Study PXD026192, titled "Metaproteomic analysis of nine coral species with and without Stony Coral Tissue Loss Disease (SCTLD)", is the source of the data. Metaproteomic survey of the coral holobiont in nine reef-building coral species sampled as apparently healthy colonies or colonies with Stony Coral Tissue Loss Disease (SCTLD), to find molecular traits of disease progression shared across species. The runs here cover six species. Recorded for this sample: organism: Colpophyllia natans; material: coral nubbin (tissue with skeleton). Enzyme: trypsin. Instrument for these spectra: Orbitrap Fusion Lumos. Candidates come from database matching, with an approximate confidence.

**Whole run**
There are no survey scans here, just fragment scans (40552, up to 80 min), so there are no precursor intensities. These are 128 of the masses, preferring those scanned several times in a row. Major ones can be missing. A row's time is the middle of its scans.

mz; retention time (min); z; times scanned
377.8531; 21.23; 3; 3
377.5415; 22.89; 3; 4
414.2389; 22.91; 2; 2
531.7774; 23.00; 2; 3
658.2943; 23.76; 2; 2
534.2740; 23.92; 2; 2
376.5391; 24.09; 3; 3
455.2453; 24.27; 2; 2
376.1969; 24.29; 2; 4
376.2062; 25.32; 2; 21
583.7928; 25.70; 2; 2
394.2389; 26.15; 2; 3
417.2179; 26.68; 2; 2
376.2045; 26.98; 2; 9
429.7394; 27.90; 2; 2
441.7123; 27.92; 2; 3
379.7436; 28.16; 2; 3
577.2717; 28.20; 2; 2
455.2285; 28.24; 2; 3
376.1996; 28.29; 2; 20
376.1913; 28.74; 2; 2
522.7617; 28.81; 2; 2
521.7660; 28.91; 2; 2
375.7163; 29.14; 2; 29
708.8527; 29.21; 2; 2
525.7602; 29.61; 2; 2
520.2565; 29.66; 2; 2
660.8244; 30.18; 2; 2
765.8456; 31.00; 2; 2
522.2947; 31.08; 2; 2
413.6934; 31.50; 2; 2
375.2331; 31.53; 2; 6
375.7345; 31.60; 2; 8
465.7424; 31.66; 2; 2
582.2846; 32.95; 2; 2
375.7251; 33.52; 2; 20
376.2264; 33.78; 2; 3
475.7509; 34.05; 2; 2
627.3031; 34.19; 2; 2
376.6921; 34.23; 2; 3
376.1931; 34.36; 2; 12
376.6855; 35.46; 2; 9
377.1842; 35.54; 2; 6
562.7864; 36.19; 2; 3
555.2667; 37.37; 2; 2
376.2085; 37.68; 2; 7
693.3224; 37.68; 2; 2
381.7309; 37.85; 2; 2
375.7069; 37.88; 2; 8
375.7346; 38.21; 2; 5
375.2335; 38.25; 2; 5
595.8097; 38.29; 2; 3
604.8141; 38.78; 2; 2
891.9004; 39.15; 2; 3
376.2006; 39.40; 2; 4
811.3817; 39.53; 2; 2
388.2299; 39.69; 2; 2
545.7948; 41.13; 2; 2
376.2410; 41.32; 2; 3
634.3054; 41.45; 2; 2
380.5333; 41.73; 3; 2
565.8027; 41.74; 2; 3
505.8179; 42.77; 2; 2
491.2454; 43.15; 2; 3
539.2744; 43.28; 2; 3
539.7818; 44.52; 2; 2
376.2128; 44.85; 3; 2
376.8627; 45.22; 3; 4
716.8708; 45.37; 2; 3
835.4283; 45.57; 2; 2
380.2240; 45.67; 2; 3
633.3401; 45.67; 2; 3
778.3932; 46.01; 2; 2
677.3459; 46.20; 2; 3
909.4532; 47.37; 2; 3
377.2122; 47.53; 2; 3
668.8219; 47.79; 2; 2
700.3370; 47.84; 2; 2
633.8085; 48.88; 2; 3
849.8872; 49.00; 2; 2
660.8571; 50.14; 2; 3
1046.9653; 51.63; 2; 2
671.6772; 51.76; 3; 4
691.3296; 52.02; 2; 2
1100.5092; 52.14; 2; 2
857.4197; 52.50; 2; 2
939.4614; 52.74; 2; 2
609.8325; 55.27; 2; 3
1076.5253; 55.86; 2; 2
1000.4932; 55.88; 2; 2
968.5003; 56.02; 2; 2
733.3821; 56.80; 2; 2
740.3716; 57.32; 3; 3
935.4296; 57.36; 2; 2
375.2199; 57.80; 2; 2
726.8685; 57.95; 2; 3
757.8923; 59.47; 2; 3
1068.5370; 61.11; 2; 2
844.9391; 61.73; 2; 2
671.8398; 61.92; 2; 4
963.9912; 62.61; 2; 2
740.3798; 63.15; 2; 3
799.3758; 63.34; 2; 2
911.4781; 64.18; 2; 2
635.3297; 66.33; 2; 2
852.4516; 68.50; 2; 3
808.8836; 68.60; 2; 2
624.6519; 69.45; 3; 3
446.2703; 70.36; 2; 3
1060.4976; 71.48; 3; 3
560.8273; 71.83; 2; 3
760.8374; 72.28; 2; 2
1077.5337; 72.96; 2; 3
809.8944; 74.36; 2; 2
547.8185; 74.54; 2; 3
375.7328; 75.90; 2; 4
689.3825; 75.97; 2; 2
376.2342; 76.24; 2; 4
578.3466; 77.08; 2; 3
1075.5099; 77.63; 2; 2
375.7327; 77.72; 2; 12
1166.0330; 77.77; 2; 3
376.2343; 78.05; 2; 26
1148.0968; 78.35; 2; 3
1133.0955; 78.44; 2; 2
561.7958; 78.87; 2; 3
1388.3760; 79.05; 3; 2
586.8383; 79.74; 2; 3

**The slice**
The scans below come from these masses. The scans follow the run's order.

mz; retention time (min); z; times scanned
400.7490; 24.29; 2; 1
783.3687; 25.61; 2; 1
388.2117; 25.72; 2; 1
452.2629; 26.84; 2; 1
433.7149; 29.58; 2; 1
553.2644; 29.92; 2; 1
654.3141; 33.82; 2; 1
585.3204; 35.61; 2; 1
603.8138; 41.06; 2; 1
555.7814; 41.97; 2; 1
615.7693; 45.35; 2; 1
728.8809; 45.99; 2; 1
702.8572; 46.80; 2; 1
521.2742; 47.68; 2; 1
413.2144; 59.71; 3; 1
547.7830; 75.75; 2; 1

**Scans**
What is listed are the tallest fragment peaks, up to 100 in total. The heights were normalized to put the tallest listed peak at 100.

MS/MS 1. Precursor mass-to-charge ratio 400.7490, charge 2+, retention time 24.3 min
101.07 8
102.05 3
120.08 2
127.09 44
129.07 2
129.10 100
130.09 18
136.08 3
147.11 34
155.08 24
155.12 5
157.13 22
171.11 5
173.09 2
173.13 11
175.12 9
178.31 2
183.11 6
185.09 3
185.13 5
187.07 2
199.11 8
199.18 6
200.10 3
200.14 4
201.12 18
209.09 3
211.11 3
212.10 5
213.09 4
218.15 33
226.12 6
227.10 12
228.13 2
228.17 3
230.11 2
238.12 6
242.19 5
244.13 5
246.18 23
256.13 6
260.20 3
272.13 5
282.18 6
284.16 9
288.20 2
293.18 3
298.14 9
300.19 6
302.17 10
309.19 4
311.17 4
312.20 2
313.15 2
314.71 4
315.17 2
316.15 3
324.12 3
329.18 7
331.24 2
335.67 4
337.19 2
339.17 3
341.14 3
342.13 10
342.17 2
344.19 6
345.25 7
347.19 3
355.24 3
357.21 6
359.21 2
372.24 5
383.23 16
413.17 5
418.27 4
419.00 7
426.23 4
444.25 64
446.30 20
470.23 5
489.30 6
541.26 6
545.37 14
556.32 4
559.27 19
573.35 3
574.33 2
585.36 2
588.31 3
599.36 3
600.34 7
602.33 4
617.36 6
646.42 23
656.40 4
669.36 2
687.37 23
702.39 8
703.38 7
Peak annotations: y1-H2O at 129.10, a2 at 127.09, y1 at 147.11, b2 at 155.08, y6 at 646.42, y2 at 246.18, y4 at 446.30, y1-NH3 at 130.09, y5 at 545.37, internal-TVT at 302.17, internal-TVT-H2O at 284.16, y3 at 345.25, b3 at 256.13, internal-VTV-H2O at 282.18, b3-H2O at 238.12, internal-VTV at 300.19, y7(2+) at 372.24, y6-H2O(2+) at 314.71, y2-H2O at 228.17, a3 at 228.13, b4-H2O at 337.19
Possible sequences:
1) GPTVTVVK: confident, 98%

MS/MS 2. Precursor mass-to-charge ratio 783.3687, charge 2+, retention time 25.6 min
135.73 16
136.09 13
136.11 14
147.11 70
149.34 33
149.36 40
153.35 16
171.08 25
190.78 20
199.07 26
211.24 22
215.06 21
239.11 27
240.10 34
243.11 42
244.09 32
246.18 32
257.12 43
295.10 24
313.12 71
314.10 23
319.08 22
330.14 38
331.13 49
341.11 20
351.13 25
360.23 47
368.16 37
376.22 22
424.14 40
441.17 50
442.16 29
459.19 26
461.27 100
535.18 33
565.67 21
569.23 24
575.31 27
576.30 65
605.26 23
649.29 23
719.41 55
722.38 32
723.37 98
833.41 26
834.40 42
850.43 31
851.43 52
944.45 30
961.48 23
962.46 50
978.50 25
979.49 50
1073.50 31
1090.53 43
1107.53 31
Peak annotations: y4 at 461.27, y6 at 723.37, b3-H2O at 313.12, y1 at 147.11, y5 at 576.30, y7 at 851.43, b4-H2O at 441.17, y8-NH3 at 962.46, y8 at 979.49, b3 at 331.13, y3 at 360.23, y9-NH3 at 1090.53, internal-QQ at 257.12, internal-NQ at 243.11, y7-NH3 at 834.40, y2 at 246.18, y9 at 1107.53, b4-NH3 at 442.16, y7-H2O at 833.41, b2-H2O at 199.07, b4 at 459.19, b5-H2O at 569.23, y8-H2O at 961.48, b3-NH3 at 314.10
Possible sequences:
1) ESNQQQQFN(+0.98)TNVK: confident, 98%

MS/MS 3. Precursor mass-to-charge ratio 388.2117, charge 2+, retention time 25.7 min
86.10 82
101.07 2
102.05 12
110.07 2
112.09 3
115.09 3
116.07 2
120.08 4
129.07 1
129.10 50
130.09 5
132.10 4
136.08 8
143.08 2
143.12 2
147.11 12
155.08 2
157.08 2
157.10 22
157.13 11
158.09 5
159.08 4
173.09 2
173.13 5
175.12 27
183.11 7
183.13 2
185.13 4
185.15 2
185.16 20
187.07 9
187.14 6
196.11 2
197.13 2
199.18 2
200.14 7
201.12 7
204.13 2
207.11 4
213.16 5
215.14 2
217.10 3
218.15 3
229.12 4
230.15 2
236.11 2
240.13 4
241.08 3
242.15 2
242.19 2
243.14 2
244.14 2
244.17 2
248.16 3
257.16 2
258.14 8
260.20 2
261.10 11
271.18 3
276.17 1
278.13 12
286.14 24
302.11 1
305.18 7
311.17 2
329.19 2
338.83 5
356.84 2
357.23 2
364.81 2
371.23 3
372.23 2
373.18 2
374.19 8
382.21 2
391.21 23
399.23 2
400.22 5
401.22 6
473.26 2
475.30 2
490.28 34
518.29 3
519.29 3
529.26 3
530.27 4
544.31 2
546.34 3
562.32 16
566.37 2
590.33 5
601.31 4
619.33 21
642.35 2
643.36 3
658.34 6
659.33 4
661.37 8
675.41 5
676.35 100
Peak annotations: y6 at 676.35, L/I immonium at 86.10, a2 at 129.10, y4 at 490.28, y1 at 175.12, b3 at 286.14, y3 at 391.21, b2 at 157.10, y5 at 619.33, internal-VI-CO at 185.16, y2 at 278.13, E immonium at 102.05, y2-NH3 at 261.10, internal-GE at 187.07, y3-NH3 at 374.19, a3 at 258.14, internal-EV-CO at 201.12, y6-H2O at 658.34, internal-VI at 213.16, y1-NH3 at 158.09, internal-EV at 229.12, internal-GE-CO at 159.08, R-NH3 immonium at 112.09, internal-IC at 217.10, y4-NH3 at 473.26, internal-GEVI at 399.23
Possible sequences:
1) VGEVICR: confident, 99%

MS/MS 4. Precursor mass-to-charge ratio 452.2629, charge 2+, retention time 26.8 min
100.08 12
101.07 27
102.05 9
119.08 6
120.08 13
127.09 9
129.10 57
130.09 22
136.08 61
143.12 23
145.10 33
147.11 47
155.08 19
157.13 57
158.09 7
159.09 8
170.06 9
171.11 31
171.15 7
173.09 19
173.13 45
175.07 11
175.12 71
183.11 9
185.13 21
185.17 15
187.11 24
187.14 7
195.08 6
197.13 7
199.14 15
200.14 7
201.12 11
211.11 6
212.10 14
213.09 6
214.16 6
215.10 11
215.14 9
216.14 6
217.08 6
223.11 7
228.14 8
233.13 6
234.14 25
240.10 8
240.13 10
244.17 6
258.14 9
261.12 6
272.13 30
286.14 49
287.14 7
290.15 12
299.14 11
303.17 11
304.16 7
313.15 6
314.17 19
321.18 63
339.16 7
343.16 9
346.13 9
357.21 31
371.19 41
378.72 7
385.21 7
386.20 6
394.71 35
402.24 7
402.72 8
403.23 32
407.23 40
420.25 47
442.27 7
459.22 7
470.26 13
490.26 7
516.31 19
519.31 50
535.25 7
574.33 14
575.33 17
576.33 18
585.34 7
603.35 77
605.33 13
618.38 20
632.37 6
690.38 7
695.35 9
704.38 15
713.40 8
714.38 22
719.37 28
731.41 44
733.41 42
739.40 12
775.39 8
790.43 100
Peak annotations: y8 at 790.43, y3 at 321.18, y1-H2O at 129.10, y5 at 519.31, b3 at 286.14, y4 at 420.25, y1 at 147.11, y7 at 733.41, internal-GDVV at 371.19, b2 at 171.11, internal-GDV at 272.13, y2 at 234.14, a2 at 143.12, y1-NH3 at 130.09, y6 at 618.38, internal-DVV at 314.17, b8-H2O at 739.40, y3-H2O at 303.17, a3 at 258.14, y4-H2O at 402.24, b4 at 385.21, y2-H2O at 216.14
Possible sequences:
1) LGDVVVSSK: confident, 99%

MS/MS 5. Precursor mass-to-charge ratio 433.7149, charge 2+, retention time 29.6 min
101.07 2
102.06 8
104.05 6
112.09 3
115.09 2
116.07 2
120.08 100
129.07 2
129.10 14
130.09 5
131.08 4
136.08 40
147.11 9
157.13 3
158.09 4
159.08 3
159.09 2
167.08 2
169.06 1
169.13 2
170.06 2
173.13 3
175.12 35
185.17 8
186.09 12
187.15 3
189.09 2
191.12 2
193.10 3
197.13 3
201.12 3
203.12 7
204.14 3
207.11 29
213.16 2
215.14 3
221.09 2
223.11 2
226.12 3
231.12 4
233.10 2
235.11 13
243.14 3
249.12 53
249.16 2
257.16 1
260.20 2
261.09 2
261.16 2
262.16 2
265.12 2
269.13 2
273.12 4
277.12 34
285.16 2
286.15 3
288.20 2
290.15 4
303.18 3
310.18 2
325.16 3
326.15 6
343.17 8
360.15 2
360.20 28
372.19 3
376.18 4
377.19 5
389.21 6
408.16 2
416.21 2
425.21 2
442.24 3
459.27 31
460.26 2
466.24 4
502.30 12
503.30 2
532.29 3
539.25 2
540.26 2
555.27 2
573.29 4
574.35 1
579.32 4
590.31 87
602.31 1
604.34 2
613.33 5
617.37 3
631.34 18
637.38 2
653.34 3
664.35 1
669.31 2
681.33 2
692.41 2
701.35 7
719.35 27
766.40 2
Peak annotations: F immonium at 120.08, y5 at 590.31, a2 at 249.12, y1 at 175.12, b2 at 277.12, y4 at 459.27, y3 at 360.20, y6 at 719.35, y3-NH3 at 343.17, E immonium at 102.06, y6-H2O at 701.35, internal-MV-CO at 203.12, M immonium at 104.05, y5-NH3 at 573.29, internal-MV at 231.12, y1-NH3 at 158.09, y4-NH3 at 442.24, R-NH3 immonium at 112.09, y2 at 303.18, y2-NH3 at 286.15, Q immonium at 101.07, b3 at 408.16, internal-EM at 261.09, internal-VGQ at 285.16, internal-EM-CO at 233.10
Possible sequences:
1) FEMVGQR: confident, 98%

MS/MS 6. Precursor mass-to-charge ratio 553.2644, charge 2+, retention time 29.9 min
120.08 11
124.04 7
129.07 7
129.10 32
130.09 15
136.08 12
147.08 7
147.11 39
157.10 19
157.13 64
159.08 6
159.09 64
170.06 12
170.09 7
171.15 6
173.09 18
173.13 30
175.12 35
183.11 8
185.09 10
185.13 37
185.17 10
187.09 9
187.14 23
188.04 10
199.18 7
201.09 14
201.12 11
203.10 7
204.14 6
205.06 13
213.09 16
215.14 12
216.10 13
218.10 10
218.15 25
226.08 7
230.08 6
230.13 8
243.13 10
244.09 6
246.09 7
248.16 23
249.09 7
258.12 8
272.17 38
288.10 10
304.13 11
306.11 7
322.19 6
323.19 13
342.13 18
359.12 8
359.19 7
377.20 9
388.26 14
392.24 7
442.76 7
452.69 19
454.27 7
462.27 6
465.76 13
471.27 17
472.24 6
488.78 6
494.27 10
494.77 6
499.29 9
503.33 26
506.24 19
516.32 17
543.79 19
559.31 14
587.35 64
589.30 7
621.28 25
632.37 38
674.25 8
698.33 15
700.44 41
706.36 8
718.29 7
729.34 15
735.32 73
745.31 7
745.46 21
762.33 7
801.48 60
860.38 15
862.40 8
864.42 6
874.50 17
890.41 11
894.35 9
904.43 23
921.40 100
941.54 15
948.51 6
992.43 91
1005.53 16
Peak annotations: y7 at 921.40, y8 at 992.43, y6 at 735.32, a2 at 157.13, W immonium at 159.09, y1 at 147.11, b2 at 185.13, y1-H2O at 129.10, y5 at 621.28, y2 at 248.16, y7-NH3(2+) at 452.69, y4 at 506.24, y1-NH3 at 130.09, y3 at 377.20, internal-NDE at 359.12, y6-NH3 at 718.29, y3-H2O at 359.19
Possible sequences:
1) IAWNDEETK: confident, 99%

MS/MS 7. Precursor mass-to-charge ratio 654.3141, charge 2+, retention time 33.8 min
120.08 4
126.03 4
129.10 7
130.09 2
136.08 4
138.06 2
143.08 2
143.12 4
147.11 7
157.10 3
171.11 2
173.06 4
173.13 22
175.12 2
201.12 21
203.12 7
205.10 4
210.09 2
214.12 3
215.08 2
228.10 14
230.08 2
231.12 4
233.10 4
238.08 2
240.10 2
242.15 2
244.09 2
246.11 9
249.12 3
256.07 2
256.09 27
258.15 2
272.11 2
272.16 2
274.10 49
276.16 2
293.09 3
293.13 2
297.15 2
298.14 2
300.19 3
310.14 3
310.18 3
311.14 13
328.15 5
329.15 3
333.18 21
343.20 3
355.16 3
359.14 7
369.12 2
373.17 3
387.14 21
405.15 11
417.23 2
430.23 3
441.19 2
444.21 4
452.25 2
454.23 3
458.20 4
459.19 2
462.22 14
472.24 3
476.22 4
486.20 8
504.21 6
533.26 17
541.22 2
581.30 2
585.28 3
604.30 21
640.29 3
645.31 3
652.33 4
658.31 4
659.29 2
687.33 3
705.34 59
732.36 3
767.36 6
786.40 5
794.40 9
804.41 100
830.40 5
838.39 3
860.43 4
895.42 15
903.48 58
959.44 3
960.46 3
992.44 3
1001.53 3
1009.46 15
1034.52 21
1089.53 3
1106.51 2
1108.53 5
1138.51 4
Peak annotations: y8 at 804.41, y7 at 705.34, y9 at 903.48, b3 at 274.10, b3-H2O at 256.09, internal-VT-CO at 173.13, b4-H2O at 387.14, y6 at 604.30, y10 at 1034.52, internal-VT at 201.12, y3 at 333.18, y5 at 533.26, y4 at 462.22, b4 at 405.15, a3 at 246.11, b5-H2O at 486.20, internal-MV-CO at 203.12, y1 at 147.11, y1-H2O at 129.10, b5 at 504.21, y8-H2O at 786.40, internal-MV at 231.12, b2 at 173.06, a5 at 476.22, y4-H2O at 444.21, internal-TM at 233.10, internal-TM-CO at 205.10, internal-TAAE at 373.17, internal-AAEG at 329.15, internal-VVT at 300.19, internal-VTAA at 343.20, p-H2O(2+) at 645.31, b6-H2O at 585.28, y7-H2O at 687.33, y1-NH3 at 130.09, internal-TM-H2O at 215.08, internal-AA at 143.08, internal-VTA at 272.16, y2 at 276.16, y2-H2O at 258.15
Possible sequences:
1) DGTMVVTAAEGEK: confident, 99%

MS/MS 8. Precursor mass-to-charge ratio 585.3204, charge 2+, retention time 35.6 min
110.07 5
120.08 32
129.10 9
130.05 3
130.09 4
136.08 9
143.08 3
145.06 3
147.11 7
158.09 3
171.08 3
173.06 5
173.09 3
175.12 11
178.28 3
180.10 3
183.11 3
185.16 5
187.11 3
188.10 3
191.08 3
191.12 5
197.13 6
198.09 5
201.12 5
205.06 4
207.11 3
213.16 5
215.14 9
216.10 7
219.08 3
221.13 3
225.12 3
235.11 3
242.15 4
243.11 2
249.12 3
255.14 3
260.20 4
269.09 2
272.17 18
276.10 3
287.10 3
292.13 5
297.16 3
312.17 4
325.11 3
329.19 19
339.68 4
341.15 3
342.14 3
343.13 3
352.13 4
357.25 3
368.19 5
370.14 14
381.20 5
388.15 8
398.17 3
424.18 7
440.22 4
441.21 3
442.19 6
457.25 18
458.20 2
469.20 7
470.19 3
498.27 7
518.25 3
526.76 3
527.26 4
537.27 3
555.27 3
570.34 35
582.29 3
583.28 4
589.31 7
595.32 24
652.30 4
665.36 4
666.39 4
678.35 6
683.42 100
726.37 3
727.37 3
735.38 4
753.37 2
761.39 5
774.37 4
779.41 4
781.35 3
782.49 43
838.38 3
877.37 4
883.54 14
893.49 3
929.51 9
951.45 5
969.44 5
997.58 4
Peak annotations: y6 at 683.42, y7 at 782.49, y5 at 570.34, y3 at 329.19, y2 at 272.17, y4 at 457.25, b4-H2O at 370.14, y8 at 883.54, y1 at 175.12, b4 at 388.15, b5-H2O at 469.20, internal-NT at 216.10, internal-TV at 201.12, b2 at 173.06, internal-VL at 213.16, internal-VL-CO at 185.16, internal-NT-H2O at 198.09, y6-NH3 at 666.39, y9 at 997.58, y3-NH3 at 312.17, internal-LQ at 242.15, b6-NH3 at 583.28, y4-NH3 at 440.22, b6-H2O at 582.29, y2-NH3 at 255.14, a2 at 145.06, b3 at 287.10, internal-NT-CO at 188.10, y1-NH3 at 158.09, b5-NH3 at 470.19, internal-TV-H2O at 183.11, b3-H2O at 269.09
Possible sequences:
1) GN(+0.98)NTVLLQGPR: confident, 98%

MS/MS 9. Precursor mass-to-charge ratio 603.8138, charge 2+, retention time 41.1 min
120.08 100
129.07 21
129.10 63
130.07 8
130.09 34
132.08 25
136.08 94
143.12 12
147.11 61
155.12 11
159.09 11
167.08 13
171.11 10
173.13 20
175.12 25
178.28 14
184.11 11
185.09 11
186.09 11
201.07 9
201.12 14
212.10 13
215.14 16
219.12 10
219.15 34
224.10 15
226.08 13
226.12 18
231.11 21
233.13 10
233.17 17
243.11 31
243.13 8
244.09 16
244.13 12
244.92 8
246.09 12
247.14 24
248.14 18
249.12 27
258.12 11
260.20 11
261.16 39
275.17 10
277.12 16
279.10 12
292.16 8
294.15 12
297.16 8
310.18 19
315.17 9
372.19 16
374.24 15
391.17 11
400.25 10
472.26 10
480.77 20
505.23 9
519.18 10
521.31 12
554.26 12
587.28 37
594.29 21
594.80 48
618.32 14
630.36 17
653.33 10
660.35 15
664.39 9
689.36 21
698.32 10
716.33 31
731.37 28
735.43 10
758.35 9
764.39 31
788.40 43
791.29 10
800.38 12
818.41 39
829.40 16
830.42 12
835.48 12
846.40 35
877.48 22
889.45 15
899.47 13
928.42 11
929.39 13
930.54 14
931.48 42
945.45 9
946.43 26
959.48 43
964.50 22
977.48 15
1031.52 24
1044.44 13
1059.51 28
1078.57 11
Peak annotations: F immonium at 120.08, y1-H2O at 129.10, y1 at 147.11, p-H2O(2+) at 594.80, y2 at 261.16, y1-NH3 at 130.09, y6 at 764.39, b3 at 243.11, y7 at 877.48, y8 at 964.50, b2 at 129.07, y3 at 374.24, b3-NH3 at 226.08, y4 at 521.31, y2-NH3 at 244.13, y9 at 1078.57, internal-NSL at 315.17
Possible sequences:
1) GANSLNEFINK: confident, 99%

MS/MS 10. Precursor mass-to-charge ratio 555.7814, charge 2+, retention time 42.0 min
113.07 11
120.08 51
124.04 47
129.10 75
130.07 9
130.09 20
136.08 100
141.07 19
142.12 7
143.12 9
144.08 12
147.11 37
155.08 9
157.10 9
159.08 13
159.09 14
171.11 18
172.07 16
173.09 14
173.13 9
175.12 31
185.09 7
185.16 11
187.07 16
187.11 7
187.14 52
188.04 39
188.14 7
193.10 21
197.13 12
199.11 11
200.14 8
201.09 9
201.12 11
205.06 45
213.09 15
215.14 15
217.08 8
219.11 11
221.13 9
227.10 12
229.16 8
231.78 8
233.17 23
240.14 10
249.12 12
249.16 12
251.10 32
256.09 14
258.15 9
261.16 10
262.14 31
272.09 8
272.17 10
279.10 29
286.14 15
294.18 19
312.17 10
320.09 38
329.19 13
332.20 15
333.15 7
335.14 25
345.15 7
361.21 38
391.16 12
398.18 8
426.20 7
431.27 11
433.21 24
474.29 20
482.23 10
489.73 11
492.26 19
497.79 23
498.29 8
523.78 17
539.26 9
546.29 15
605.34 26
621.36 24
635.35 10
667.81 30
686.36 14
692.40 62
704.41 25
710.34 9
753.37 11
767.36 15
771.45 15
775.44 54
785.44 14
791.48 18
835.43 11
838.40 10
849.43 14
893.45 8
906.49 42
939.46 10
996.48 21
Peak annotations: y1-H2O at 129.10, y6 at 692.40, F immonium at 120.08, b2 at 205.06, y8 at 906.49, b3 at 320.09, y1 at 147.11, y2 at 262.14, y5 at 621.36, internal-DVAF at 433.21, y4 at 474.29, y1-NH3 at 130.09, b2-CH4SO at 141.07, p-CH4SO(2+) at 523.78, internal-DVA at 286.14, b3-CH4SO at 256.09, internal-AFVI at 431.27, b5-CH4SO at 426.20
Possible sequences:
1) GM(+15.99)DVAFVIDK: confident, 98%

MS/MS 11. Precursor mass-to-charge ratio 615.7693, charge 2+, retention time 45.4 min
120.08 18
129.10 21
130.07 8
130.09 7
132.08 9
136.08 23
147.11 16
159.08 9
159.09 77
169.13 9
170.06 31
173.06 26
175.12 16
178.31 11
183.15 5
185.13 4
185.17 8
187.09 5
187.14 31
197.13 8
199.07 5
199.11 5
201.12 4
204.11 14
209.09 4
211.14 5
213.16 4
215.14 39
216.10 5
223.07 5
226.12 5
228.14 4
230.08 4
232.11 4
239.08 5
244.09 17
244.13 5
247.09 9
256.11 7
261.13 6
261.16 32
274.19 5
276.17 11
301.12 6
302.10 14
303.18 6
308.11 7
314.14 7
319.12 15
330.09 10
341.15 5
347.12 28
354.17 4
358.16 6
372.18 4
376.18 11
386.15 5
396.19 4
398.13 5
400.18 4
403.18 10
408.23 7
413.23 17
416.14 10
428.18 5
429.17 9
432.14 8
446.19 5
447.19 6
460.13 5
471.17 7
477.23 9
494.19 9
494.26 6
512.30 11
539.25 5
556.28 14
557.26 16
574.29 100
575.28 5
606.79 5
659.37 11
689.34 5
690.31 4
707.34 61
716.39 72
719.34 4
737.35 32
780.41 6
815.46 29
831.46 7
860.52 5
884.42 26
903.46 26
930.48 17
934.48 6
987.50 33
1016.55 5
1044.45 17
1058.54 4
Peak annotations: y5 at 574.29, W immonium at 159.09, y2 at 261.16, y6 at 737.35, b2 at 347.12, y7 at 884.42, Y immonium at 136.08, y1-H2O at 129.10, F immonium at 120.08, y8 at 1044.45, y1 at 147.11, y5-NH3 at 557.26, a2 at 319.12, y5-H2O at 556.28, y3 at 376.18, b3 at 494.19, y4 at 477.23, internal-PTD at 314.14, y1-NH3 at 130.09, internal-C(+57.02)FY at 471.17, internal-PTDN at 428.18, y2-NH3 at 244.13, y6-H2O at 719.34
Possible sequences:
1) WC(+57.02)FYPTDNK: confident, 99%

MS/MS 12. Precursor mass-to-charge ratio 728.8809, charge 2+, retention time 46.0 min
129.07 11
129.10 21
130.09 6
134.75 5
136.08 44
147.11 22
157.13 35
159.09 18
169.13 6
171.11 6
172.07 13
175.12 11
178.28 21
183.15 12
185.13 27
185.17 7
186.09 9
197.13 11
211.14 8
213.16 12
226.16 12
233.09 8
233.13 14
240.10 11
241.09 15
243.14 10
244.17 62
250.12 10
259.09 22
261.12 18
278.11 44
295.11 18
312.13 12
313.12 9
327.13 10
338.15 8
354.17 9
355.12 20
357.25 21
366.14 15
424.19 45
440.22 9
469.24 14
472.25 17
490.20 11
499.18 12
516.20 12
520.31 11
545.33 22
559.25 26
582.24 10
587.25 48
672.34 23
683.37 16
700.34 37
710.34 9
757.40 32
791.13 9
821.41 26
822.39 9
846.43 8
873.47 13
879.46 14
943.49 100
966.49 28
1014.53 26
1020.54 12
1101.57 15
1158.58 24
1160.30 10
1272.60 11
Peak annotations: y7 at 943.49, y2 at 244.17, internal-PYYY at 587.25, internal-PYY at 424.19, Y immonium at 136.08, internal-PYYYL at 700.34, a2 at 157.13, b2 at 185.13, y8 at 1014.53, y10 at 1158.58, y12(2+) at 672.34, y1 at 147.11, y1-H2O at 129.10, y3 at 357.25, y7(2+) at 472.25, y5 at 683.37, y9 at 1101.57, y2-H2O at 226.16, internal-YYY at 490.20, y4 at 520.31, y6 at 846.43, y1-NH3 at 130.09
Possible sequences:
1) LANGSAPYYYLPK: confident, 99%

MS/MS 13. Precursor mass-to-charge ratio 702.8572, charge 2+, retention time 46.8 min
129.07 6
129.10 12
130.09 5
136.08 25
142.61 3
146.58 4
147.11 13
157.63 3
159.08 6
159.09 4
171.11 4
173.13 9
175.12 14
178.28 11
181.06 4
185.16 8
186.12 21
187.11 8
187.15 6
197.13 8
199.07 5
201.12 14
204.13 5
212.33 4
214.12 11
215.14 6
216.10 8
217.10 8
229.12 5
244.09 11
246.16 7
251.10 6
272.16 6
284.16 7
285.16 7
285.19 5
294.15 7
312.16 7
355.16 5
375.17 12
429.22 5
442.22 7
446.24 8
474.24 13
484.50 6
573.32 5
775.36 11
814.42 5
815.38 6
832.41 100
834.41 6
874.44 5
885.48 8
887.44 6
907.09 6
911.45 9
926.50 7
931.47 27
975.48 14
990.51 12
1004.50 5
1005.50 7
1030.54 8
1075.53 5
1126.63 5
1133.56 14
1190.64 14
Peak annotations: y8 at 832.41, y9 at 931.47, y11 at 1133.56, y1 at 175.12, b5 at 474.24, b4 at 375.17, y10 at 1030.54, a5 at 446.24, y8-NH3 at 815.38, b2 at 159.08, b3 at 272.16, b6 at 573.32
Possible sequences:
1) TGLCVVPGNGFGQR: fairly confident, 90%

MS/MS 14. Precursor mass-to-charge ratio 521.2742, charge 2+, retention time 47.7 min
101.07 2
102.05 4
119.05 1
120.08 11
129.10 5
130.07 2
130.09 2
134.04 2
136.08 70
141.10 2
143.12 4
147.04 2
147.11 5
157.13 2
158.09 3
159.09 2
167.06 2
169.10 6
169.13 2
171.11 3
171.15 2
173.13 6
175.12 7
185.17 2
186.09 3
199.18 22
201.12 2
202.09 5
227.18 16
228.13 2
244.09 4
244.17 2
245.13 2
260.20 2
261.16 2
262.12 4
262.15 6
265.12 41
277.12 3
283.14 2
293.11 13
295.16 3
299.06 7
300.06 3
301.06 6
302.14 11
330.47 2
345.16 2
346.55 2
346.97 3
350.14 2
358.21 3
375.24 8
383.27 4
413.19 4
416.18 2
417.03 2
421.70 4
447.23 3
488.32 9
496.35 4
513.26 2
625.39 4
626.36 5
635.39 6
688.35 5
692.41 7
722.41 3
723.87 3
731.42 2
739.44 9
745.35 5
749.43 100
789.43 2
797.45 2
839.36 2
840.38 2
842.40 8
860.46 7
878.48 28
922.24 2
Peak annotations: y7 at 749.43, Y immonium at 136.08, a2 at 265.12, y8 at 878.48, internal-LL-CO at 199.18, internal-LL at 227.18, b2 at 293.11, F immonium at 120.08, y4 at 488.32, y3 at 375.24, y1 at 175.12, y6 at 692.41, y8-H2O at 860.46, y5 at 635.39, internal-LS-CO at 173.13, y2 at 262.15, internal-GGF at 262.12, E immonium at 102.05, internal-EGG at 244.09, y1-NH3 at 158.09, y3-NH3 at 358.21, y7-H2O at 731.42, internal-LS at 201.12, b3 at 350.14, y2-NH3 at 245.13
Possible sequences:
1) YEGGFLLSR: confident, 99%

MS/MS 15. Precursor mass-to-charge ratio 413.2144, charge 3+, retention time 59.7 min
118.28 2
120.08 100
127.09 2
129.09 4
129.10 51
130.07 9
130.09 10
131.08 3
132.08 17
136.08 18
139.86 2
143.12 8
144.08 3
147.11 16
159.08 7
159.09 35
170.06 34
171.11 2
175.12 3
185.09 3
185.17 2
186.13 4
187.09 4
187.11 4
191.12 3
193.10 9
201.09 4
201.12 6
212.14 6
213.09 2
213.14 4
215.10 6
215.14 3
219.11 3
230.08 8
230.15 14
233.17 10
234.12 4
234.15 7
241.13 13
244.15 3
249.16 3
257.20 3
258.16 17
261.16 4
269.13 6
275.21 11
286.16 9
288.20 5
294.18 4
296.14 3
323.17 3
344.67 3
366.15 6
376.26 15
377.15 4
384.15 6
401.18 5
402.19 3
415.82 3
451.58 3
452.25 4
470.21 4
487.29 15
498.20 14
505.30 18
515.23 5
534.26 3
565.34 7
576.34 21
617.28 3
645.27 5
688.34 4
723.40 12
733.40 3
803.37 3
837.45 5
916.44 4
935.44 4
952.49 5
Peak annotations: F immonium at 120.08, y1-H2O at 129.10, W immonium at 159.09, y5 at 576.34, y4 at 505.30, a2 at 258.16, y1 at 147.11, y3 at 376.26, y4-H2O at 487.29, internal-TK at 230.15, b4-NH3 at 498.20, y6 at 723.40, y2 at 275.21, y1-NH3 at 130.09, b2 at 286.16, internal-DN at 230.08, internal-TK-H2O at 212.14, internal-VD at 215.10, b4 at 515.23, b3 at 401.18, b5-NH3 at 645.27, y7 at 837.45, internal-AE at 201.09, internal-DNF at 377.15, y8-NH3 at 935.44, internal-VD-CO at 187.11, y2-H2O at 257.20, y4-H2O(2+) at 244.15, internal-FA at 219.11, internal-FA-CO at 191.12
Possible sequences:
1) WVDNFAETKK: confident, 99%

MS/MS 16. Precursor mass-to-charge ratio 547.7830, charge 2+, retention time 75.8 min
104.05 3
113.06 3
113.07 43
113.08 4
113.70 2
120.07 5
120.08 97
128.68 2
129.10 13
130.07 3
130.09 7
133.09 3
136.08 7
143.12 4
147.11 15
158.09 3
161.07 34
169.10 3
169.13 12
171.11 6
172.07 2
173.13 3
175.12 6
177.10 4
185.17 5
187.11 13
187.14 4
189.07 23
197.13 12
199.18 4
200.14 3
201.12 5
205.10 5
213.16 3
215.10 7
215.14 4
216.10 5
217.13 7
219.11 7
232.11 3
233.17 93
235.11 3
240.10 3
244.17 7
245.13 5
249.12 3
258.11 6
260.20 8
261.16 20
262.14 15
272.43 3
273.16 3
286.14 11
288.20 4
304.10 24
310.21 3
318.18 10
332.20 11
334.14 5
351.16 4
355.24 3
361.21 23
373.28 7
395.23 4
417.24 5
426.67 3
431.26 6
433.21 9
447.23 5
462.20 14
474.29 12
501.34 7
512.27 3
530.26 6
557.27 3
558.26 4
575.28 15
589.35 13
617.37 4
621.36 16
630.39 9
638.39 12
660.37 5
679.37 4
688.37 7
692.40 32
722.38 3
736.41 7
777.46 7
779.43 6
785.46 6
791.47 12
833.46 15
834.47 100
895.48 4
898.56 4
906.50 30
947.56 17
Compared with scan 10, the neutral mass is about 16.00 Da lighter. Shared peaks include scan 10's y1, y2, y4, y5, y6 and y8. Shifted by that mass: that scan's b2 to 189.07, b3 to 304.10.
Peak annotations: F immonium at 120.08, a2 at 161.07, y6 at 692.40, y8 at 906.50, b3 at 304.10, b2 at 189.07, y5 at 621.36, y2 at 262.14, y1 at 147.11, y1-H2O at 129.10, y4 at 474.29, y7 at 791.47, internal-DVA at 286.14, internal-VAF at 318.18, internal-DVAF at 433.21, y1-NH3 at 130.09, internal-AFVI at 431.26, M immonium at 104.05
Possible sequences:
1) GMDVAFVIDK: confident, 98%

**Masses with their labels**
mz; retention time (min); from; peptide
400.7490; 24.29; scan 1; GPTVTVVK
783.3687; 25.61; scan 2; ESNQQQQFN(+0.98)TNVK
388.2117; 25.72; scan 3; VGEVICR
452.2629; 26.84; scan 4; LGDVVVSSK
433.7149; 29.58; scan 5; FEMVGQR
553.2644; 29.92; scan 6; IAWNDEETK
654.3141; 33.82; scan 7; DGTMVVTAAEGEK
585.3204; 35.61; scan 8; GN(+0.98)NTVLLQGPR
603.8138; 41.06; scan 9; GANSLNEFINK
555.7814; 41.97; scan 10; GM(+15.99)DVAFVIDK
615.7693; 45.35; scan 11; WC(+57.02)FYPTDNK
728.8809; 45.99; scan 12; LANGSAPYYYLPK
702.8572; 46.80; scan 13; TGLCVVPGNGFGQR
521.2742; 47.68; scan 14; YEGGFLLSR
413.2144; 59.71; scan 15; WVDNFAETKK
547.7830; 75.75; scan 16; GMDVAFVIDK